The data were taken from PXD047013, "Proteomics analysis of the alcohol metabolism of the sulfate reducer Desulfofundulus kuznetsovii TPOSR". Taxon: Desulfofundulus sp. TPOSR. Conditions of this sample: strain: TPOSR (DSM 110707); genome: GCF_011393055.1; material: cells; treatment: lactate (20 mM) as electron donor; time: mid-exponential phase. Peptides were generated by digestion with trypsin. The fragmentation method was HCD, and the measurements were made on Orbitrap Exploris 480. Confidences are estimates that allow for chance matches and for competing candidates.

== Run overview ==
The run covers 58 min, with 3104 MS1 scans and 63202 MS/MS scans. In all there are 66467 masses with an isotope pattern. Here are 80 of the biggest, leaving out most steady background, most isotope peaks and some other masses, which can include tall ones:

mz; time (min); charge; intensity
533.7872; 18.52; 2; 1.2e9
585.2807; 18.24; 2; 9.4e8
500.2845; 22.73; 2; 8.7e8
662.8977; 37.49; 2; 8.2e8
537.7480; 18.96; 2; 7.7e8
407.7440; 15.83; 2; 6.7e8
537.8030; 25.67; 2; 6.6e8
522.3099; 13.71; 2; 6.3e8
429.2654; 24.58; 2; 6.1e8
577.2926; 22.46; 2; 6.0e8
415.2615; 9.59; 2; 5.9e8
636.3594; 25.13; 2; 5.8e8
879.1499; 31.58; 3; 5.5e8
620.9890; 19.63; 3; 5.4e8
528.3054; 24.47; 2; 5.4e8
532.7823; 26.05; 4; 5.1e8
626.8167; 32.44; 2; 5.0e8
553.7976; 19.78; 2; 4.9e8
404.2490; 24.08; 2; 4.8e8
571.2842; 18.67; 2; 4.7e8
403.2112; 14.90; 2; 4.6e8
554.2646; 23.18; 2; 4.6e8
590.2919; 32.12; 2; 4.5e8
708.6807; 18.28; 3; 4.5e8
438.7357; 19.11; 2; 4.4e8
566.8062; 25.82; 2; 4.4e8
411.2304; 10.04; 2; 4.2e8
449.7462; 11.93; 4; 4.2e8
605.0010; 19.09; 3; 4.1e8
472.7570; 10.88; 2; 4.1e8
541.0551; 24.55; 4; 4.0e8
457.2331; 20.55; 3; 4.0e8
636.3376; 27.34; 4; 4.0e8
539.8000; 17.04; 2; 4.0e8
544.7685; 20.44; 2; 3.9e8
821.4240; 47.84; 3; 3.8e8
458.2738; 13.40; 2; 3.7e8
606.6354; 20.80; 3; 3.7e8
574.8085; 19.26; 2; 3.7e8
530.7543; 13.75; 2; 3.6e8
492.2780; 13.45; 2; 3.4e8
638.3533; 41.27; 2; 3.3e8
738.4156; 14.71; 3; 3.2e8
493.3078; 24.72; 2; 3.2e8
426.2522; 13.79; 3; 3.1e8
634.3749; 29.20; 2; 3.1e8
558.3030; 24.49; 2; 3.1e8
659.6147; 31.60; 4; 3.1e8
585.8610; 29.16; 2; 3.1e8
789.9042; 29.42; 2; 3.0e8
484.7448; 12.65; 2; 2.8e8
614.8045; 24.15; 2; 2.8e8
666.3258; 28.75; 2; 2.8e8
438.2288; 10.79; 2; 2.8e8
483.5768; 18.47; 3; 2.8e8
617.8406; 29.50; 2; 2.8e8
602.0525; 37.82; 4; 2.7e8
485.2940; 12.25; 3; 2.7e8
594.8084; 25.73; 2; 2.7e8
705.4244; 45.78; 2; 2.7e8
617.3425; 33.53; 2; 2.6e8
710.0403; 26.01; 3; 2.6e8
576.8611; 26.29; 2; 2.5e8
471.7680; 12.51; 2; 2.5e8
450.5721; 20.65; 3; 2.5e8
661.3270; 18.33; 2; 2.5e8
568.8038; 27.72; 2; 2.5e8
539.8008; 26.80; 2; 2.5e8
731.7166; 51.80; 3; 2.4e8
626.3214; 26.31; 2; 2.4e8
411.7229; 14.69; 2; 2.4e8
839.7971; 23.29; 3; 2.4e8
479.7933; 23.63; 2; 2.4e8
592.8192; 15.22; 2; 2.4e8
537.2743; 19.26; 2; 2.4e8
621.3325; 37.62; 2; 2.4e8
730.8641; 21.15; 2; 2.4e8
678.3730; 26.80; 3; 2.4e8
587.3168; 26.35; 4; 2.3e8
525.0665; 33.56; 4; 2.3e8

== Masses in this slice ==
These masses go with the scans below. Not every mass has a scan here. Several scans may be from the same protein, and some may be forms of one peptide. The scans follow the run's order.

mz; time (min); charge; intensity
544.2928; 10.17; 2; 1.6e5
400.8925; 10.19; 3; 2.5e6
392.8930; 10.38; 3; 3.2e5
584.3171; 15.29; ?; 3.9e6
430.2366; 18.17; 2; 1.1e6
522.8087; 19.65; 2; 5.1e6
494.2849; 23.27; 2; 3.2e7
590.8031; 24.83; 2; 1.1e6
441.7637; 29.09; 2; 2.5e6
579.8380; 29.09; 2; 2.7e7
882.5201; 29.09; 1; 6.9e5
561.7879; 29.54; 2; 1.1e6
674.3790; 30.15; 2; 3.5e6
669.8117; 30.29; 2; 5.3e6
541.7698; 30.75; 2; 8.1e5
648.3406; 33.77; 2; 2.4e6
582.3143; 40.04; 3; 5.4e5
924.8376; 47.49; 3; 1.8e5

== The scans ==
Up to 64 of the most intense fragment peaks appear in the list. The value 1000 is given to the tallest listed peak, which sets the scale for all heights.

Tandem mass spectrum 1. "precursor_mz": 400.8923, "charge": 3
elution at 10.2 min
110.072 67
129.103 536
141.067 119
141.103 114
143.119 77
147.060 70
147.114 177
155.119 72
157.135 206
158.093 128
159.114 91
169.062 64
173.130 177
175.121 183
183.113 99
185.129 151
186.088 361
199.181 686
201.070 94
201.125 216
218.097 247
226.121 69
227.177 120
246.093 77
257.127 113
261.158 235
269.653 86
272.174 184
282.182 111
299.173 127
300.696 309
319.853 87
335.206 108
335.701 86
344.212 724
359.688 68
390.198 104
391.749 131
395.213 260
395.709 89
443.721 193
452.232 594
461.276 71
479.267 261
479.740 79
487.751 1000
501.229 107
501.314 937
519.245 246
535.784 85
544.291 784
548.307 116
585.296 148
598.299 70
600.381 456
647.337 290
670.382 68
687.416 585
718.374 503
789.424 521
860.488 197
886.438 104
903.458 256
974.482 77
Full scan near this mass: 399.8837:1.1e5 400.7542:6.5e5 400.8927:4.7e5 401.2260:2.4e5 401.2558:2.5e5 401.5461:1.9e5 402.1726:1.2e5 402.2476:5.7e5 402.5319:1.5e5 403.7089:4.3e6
Likeliest peptide: ILANAAKEEGGK - 99%
Fragment annotation:
ion	m/z
y1-18	129.103
y1	147.114
int LA-28	157.135
int AN-28	158.093
int LA	185.129
int AN	186.088
a2	199.181
b2	227.177
int ANA	257.127
y3	261.158
int LAN	299.173
y7^2	359.688
y4	390.198
y8^2	395.213
y9-17^2	443.721
y9^2	452.232
y10^2	487.751
y5-18	501.229
y5	519.245
y11-17^2	535.784
y11^2	544.291
y6	647.337
y7	718.374
y8	789.424
y9-17	886.438
y9	903.458
y10	974.482

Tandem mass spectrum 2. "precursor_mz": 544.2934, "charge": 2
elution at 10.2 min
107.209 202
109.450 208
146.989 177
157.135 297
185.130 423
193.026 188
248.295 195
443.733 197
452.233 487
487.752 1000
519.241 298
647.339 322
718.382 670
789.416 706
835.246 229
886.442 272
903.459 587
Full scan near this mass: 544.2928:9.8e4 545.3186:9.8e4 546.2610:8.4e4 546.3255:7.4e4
Compared with scan 1, this peptide measures about 113.08 Da lighter. The two peak together, so the shorter may have broken off the longer in the ion source. The peaks in common include scan 1's y5, y6, y7, y8, y9, y9^2 and y10^2.
Likeliest peptide: LANAAKEEGGK - 99%
Fragment annotation:
ion	m/z
a2	157.135
b2	185.130
y9^2	452.233
y10^2	487.752
y5	519.241
y6	647.339
y7	718.382
y8	789.416
y9	903.459

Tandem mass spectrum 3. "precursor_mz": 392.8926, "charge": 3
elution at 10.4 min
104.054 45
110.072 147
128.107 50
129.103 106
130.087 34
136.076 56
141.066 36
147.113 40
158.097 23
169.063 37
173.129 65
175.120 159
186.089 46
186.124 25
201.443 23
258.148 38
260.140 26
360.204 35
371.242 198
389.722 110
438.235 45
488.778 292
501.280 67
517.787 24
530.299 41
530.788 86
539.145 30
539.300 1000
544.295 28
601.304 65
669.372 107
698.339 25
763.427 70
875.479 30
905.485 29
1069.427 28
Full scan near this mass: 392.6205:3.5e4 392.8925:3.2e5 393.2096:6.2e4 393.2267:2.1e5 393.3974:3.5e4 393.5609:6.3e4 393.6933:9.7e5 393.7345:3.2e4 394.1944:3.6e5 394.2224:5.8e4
Likeliest peptide: VTGRPTGHPVR - 99%
Fragment annotation:
ion	m/z
Imm-H	110.072
a2	173.129
y1	175.120
y3^2	186.124
b3	258.148
y3	371.242
y9^2	488.778
y10-18^2	530.299
y10-17^2	530.788
y10^2	539.300
b7	669.372
y7	763.427

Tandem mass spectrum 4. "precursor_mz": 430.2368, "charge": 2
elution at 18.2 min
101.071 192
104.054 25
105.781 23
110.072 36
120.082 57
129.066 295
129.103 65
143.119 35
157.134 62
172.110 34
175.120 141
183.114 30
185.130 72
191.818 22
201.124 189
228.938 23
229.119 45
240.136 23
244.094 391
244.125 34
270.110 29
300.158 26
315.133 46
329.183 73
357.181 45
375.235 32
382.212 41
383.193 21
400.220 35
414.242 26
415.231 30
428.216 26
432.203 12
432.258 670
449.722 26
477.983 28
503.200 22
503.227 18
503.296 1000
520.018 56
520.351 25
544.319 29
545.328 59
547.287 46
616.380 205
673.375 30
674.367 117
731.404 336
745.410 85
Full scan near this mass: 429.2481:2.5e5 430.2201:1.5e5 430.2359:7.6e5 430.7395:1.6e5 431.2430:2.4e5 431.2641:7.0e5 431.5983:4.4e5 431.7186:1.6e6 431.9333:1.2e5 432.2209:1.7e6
Likeliest peptide: GADLAGSLR - 99%
Fragment annotation:
ion	m/z
a2	101.071
b2	129.066
int LA-28	157.134
y1	175.120
int SL-18	183.114
int LA	185.130
int SL	201.124
int DL	229.119
b3	244.094
int ADL	300.158
a4	329.183
b4	357.181
y3	375.235
a5	400.220
y4-17	415.231
b5	428.216
y4	432.258
y5	503.296
y6	616.380
y7	731.404

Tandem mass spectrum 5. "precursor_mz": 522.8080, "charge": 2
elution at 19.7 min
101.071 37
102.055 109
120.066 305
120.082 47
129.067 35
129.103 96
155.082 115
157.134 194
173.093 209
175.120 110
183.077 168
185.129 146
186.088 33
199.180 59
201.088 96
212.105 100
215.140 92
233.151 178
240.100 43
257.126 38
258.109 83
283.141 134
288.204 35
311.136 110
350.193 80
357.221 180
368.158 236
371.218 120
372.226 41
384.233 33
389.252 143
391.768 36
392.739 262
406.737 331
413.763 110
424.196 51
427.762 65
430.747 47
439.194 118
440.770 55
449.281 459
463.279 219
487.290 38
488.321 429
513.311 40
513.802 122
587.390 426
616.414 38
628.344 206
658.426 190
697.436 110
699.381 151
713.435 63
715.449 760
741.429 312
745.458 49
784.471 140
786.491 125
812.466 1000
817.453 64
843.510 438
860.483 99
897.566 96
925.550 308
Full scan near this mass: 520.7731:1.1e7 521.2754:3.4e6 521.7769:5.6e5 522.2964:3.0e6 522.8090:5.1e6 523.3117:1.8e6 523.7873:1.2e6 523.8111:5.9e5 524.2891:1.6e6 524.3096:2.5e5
Likeliest peptide: TLNEVVRLT - 99%
Fragment annotation:
ion	m/z
y1-18	102.055
y1	120.066
b2	215.140
y2	233.151
y3-17	372.226
y3	389.252
b7^2	406.737
b8^2	463.279
y4	488.321
precursor-18^2	513.802
y5	587.390
a7	784.471
b7	812.466
b8	925.550

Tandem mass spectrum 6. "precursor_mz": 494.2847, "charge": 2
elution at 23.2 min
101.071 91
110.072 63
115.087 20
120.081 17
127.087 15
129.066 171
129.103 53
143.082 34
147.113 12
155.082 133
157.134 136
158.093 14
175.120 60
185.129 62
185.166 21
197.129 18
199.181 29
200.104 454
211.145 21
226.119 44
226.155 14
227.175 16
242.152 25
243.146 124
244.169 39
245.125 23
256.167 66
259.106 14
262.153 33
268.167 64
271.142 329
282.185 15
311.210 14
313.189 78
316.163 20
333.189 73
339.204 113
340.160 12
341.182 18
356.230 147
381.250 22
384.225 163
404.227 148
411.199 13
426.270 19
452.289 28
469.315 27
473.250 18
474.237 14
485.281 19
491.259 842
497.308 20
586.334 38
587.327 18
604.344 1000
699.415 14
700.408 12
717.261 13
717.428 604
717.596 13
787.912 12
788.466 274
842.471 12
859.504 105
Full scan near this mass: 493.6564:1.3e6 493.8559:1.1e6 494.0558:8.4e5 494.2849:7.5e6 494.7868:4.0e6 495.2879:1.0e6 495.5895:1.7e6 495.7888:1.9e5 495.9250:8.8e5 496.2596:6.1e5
Likeliest peptide: GAAALLSAASR - 99%
Fragment annotation:
ion	m/z
a2	101.071
int AA-28	115.087
b2	129.066
int AA	143.082
int AL-28	157.134
y1-17	158.093
y1	175.120
int AL	185.129
int LL-28	199.181
b3	200.104
int LL	227.175
a4	243.146
y2-17	245.125
int AAL	256.167
y2	262.153
b4	271.142
y3-17	316.163
y3	333.189
a5	356.230
b5	384.225
y4	404.227
a6	469.315
y5-18	473.250
y5-17	474.237
precursor-18^2	485.281
y5	491.259
b6	497.308
y6-18	586.334
y6	604.344
y7-18	699.415
y7-17	700.408
y7	717.428
y8	788.466
y9-17	842.471
y9	859.504

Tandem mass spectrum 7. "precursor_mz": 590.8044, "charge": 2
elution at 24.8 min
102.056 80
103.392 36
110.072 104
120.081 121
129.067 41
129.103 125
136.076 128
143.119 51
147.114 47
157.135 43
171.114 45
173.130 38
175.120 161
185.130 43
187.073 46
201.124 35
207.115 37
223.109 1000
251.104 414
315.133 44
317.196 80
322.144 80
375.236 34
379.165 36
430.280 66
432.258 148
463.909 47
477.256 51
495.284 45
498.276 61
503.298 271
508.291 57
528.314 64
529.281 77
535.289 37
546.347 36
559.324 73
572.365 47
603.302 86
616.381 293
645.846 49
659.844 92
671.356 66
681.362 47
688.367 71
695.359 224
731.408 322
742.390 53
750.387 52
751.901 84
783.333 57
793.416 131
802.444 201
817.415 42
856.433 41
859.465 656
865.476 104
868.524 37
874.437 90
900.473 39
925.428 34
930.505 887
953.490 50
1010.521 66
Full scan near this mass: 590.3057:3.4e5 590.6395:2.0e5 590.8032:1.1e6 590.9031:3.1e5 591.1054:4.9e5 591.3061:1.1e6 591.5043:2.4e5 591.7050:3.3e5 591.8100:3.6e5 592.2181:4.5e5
Against scan 4, this peptide measures about 321.14 Da heavier. Recurring here: that scan's y1, y3, y4, y5, y6 and y7.
Likeliest peptide: SYAGADLAGSLR - 99%
Fragment annotation:
ion	m/z
int AG	129.067
Imm-Y	136.076
int LA-28	157.135
int SL-28	173.130
y1	175.120
int LA	185.130
int AD	187.073
int SL	201.124
a2	223.109
b2	251.104
int AGAD	315.133
b3	322.144
y3	375.236
b4	379.165
y4	432.258
y5	503.298
y6	616.381
y7	731.408
y8	802.444
y9	859.465
y10	930.505

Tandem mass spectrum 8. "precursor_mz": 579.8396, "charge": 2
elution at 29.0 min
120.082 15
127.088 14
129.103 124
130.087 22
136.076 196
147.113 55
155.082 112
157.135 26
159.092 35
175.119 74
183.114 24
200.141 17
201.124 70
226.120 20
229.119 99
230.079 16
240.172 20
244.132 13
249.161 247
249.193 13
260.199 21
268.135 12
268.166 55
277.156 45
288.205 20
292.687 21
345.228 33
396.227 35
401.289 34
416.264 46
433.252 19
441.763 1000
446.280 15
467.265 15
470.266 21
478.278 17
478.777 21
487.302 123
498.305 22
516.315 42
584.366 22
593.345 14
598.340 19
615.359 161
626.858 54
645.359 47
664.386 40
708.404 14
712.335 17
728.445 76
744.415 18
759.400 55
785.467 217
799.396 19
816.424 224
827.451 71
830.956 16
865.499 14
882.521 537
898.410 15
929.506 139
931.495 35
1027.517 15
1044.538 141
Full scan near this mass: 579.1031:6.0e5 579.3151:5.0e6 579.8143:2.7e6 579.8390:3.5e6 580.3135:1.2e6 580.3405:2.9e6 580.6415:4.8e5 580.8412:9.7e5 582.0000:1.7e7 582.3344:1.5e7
Likeliest peptide: YLPGLQAAGIR - 99%
Fragment annotation:
ion	m/z
int PG-28	127.088
Imm-Y	136.076
int PG	155.082
y1	175.119
a2	249.161
int LPG	268.166
b2	277.156
y2	288.205
y3	345.228
int PGLQ	396.227
y4	416.264
y9-17^2	433.252
y9^2	441.763
int PGLQA	467.265
y5	487.302
y10^2	498.305
y6-17	598.340
y6	615.359
y7	728.445
y8	785.467
y9-17	865.499
y9	882.521

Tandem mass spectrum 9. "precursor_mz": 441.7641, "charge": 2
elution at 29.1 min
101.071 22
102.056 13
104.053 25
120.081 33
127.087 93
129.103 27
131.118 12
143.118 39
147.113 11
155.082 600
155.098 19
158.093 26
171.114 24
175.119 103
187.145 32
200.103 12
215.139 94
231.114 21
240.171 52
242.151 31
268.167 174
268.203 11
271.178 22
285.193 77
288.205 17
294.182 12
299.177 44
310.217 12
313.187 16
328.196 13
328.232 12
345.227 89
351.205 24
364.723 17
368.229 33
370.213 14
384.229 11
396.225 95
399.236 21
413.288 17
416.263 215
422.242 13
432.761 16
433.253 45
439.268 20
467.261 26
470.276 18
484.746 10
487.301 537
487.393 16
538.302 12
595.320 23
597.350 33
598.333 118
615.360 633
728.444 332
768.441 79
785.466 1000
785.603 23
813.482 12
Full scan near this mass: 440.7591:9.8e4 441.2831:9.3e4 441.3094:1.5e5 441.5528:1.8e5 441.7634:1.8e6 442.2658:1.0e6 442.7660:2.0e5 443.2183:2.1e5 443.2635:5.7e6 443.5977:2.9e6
Against scan 8, the neutral mass is about 276.15 Da lighter. The two peak together, so the shorter may have broken off the longer in the ion source. Shared peaks include that scan's y1, y2, y3, y4, y5, y6, y7 and y8.
Likeliest peptide: PGLQAAGIR - 99%
Fragment annotation:
ion	m/z
Imm-Q	101.071
a2	127.087
int GL-28	143.118
b2	155.082
y1-17	158.093
int GL	171.114
y1	175.119
int QA	200.103
a3	240.171
int LQ	242.151
b3	268.167
y2-17	271.178
y2	288.205
int LQA	313.187
y3-17	328.196
y3	345.227
y7^2	364.723
a4	368.229
b4	396.225
y4-17	399.236
y4	416.263
precursor-18^2	432.761
precursor-17^2	433.253
a5	439.268
b5	467.261
y5-17	470.276
y5	487.301
b6	538.302
b7	595.320
y6-17	598.333
y6	615.360
y7	728.444
y8-17	768.441
y8	785.466

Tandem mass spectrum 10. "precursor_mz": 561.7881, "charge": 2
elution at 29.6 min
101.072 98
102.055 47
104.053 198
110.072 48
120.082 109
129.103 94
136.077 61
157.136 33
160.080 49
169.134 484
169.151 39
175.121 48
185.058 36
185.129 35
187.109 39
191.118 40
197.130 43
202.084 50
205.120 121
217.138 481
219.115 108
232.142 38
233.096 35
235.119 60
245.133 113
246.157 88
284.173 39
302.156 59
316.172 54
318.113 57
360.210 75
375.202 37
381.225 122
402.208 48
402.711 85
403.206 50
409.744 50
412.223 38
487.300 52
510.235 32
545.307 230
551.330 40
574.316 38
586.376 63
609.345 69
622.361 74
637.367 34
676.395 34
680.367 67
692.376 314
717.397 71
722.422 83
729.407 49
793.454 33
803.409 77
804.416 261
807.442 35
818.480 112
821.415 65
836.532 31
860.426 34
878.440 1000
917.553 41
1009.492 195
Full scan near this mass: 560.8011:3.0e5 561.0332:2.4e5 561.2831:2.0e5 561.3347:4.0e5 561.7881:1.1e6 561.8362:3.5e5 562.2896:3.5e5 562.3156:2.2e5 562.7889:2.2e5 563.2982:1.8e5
Likeliest peptide: no reliable match

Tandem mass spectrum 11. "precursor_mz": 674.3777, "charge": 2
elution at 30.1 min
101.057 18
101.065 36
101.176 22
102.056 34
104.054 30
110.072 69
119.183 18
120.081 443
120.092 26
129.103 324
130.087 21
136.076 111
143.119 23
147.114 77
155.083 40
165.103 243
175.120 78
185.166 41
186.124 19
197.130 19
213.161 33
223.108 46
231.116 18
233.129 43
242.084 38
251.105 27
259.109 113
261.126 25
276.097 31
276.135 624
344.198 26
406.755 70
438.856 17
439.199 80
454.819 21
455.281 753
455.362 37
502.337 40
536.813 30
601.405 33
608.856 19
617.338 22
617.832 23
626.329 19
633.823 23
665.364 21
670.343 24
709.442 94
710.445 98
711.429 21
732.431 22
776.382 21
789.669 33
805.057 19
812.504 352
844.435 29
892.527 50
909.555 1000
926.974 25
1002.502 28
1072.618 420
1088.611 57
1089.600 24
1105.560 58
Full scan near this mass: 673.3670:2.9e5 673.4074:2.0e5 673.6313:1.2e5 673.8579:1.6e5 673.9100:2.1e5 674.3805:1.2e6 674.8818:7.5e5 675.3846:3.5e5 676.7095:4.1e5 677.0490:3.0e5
Likeliest peptide: FQYPPNVTIIR - 99%
Fragment annotation:
ion	m/z
Imm-F	120.081
Imm-Y	136.076
y1	175.120
int YP-28	233.129
b2-17	259.109
int YP	261.126
b2	276.135
y7^2	406.755
b3	439.199
y8^2	455.281
y4	502.337
y9^2	536.813
y5	601.405
y7	812.504
y8-17	892.527
y8	909.555
y9	1072.618

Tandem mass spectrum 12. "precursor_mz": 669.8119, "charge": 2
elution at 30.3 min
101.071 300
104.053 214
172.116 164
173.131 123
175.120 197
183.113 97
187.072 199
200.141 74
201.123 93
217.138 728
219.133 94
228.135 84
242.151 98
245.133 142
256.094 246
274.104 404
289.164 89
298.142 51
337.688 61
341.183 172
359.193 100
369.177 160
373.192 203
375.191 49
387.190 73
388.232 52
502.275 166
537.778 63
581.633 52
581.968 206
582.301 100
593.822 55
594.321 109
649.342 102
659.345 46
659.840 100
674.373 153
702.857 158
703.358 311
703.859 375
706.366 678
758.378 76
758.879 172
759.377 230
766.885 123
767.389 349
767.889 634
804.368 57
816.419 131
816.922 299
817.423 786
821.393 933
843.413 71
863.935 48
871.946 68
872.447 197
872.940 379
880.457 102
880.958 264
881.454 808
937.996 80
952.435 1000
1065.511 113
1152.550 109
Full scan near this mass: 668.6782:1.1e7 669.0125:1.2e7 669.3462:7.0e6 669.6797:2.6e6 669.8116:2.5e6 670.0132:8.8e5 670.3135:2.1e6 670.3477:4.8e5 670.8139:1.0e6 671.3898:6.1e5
Likeliest peptide: ADSLMDGFNVNR - 99%
Fragment annotation:
ion	m/z
Imm-M	104.053
y1	175.120
b2	187.072
b3-18	256.094
b3	274.104
y2	289.164
a4	359.193
b4-18	369.177
b4	387.190
y3	388.232
y4	502.275
y5	649.342
y6	706.366
y7-17	804.368
y7	821.393
y8	952.435
y9	1065.511
y10	1152.550

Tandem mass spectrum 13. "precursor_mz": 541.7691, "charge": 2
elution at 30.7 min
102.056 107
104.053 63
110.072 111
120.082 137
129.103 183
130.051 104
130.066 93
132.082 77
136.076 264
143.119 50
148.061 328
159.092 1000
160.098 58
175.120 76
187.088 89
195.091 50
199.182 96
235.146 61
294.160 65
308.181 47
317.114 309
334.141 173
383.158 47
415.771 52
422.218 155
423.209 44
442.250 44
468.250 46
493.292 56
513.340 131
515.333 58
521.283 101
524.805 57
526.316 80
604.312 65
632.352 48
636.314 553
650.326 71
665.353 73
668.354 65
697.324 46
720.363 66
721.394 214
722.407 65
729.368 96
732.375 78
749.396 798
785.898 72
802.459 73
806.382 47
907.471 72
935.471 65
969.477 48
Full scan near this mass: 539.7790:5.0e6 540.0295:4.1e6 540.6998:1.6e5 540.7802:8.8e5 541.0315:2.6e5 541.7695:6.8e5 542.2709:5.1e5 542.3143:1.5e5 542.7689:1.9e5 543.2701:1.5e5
Likeliest peptide: HGVQVDLWE - 99%
Fragment annotation:
ion	m/z
Imm-E	102.056
Imm-H	110.072
y1-18	130.051
y1	148.061
Imm-W	159.092
Imm-W+i	160.098
b2	195.091
b3	294.160
y2	334.141
b4	422.218
a5	493.292
b5	521.283
b6	636.314
b7-17	732.375
b7	749.396
b8	935.471

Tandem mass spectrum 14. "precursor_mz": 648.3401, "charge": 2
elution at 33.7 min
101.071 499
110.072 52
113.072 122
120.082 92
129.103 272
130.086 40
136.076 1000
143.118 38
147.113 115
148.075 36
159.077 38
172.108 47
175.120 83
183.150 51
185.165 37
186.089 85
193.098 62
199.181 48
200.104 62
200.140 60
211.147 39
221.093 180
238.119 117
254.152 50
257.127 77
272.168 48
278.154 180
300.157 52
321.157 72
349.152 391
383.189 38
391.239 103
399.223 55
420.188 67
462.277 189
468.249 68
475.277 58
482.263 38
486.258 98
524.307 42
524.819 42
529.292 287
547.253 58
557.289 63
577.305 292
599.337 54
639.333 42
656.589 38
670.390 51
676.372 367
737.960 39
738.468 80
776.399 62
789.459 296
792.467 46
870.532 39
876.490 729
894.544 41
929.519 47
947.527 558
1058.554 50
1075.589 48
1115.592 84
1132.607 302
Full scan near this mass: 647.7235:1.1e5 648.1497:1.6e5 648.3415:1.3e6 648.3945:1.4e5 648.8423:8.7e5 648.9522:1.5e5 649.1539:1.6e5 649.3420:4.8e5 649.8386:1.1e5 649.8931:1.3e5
Likeliest peptide: YGQASLVDAIMK - 99%
Fragment annotation:
ion	m/z
Imm-Q	101.071
y1-18	129.103
y1-17	130.086
Imm-Y	136.076
y1	147.113
int AS	159.077
int QA-28	172.108
int GQ	186.089
a2	193.098
int QA	200.104
b2	221.093
int GQA	257.127
y2	278.154
int DAI	300.157
a3	321.157
b3	349.152
y3	391.239
int LVDA	399.223
b4	420.188
y4	462.277
y10-18^2	529.292
y5	577.305
precursor-18^2	639.333
y6	676.372
y7	789.459
y8	876.490
y9-18	929.519
y9	947.527
y10-17	1058.554
y10	1075.589
y11	1132.607

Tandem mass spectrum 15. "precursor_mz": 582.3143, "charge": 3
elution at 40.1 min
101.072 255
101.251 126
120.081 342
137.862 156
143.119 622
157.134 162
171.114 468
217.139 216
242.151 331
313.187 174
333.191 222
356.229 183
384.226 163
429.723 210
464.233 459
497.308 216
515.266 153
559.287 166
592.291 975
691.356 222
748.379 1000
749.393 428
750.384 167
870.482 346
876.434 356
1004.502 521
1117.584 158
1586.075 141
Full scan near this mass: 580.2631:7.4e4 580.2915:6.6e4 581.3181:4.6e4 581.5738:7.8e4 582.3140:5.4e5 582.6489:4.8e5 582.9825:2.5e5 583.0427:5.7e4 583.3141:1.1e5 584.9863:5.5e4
Likeliest peptide: GLAAALMLGAQGVQMGTR - 99%
Fragment annotation:
ion	m/z
Imm-Q	101.072
a2	143.119
b2	171.114
b3	242.151
b4	313.187
y3	333.191
a5	356.229
b5	384.226
y8-18^2	429.723
y4	464.233
b6	497.308
y11^2	559.287
y5	592.291
y6	691.356
y7	748.379
y8	876.434
y10	1004.502
y11	1117.584

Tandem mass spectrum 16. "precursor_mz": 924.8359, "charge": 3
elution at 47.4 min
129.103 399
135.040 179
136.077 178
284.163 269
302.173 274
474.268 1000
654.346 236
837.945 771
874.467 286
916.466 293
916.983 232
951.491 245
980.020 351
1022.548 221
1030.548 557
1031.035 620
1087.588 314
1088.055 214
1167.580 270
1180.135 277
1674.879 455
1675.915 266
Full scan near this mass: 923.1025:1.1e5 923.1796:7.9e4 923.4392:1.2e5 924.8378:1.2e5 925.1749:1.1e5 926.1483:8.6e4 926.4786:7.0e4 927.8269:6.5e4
Likeliest peptide: STLLNALTGAGVPAEDKLFATLDPTTR - 90%
Fragment annotation:
ion	m/z
b3-18	284.163
b3	302.173
y4	474.268
int PAEDKL	654.346
y15^2	837.945
y8	874.467
y19^2	980.020
y20^2	1030.548
y15	1674.879

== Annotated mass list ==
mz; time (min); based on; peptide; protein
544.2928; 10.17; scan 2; LANAAKEEGGK; Heterodisulfide reductase subunit B (A0A1M6L8S5)
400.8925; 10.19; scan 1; ILANAAKEEGGK; Heterodisulfide reductase subunit B (A0A1M6L8S5)
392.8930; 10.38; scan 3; VTGRPTGHPVR; Probable nitronate monooxygenase (A0A1M6EL38)
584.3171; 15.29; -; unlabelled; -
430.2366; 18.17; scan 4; GADLAGSLR; Methyl-viologen-reducing hydrogenase, delta subunit (A0A1M6DMM7)
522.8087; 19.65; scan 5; TLNEVVRLT; Beta sliding clamp (A0A1M6D1A6)
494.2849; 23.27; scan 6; GAAALLSAASR; Probable nitronate monooxygenase (A0A1M6EL38)
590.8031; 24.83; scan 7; SYAGADLAGSLR; Methyl-viologen-reducing hydrogenase, delta subunit (A0A1M6DMM7)
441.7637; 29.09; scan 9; PGLQAAGIR; Probable nitronate monooxygenase (A0A1M6EL38)
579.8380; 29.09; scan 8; YLPGLQAAGIR; Probable nitronate monooxygenase (A0A1M6EL38)
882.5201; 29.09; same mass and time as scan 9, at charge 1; PGLQAAGIR; Probable nitronate monooxygenase (A0A1M6EL38)
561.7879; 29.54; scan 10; unlabelled; -
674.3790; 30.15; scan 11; FQYPPNVTIIR; Methyl-viologen-reducing hydrogenase, delta subunit (A0A1M6DMM7)
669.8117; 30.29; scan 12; ADSLMDGFNVNR; purF
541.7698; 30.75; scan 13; HGVQVDLWE; dCMP deaminase (A0A1M6HN51)
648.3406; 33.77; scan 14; YGQASLVDAIMK; purF
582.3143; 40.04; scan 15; GLAAALMLGAQGVQMGTR; Probable nitronate monooxygenase (A0A1M6EL38)
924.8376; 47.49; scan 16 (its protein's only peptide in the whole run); STLLNALTGAGVPAEDKLFATLDPTTR; hflX (rests on one peptide)

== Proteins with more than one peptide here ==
- Scans 1 and 2: 2 peptides of Heterodisulfide reductase subunit B (SAMN02745219_03087, A0A1M6L8S5, Desulfofundulus thermosubterraneus). These scans cover residues 62-73 of its 287 residues.
- Scans 3, 6, 8, 9 and 15: 5 peptides of Probable nitronate monooxygenase (SAMN02745219_01236, A0A1M6EL38, Desulfofundulus thermosubterraneus). These scans cover residues 83-93, 157-174, 201-211 and 281-291 of its 297 residues.
- Scans 4, 7 and 11: 3 peptides of Methyl-viologen-reducing hydrogenase, delta subunit (SAMN02745219_00972, A0A1M6DMM7, Desulfofundulus thermosubterraneus). These scans cover residues 20-42 of its 69 residues.
- Scans 12 and 14: 2 peptides of Amidophosphoribosyltransferase (purF, A0A1M6IVF5, Desulfofundulus thermosubterraneus). These scans cover residues 153-164 and 262-273 of its 473 residues.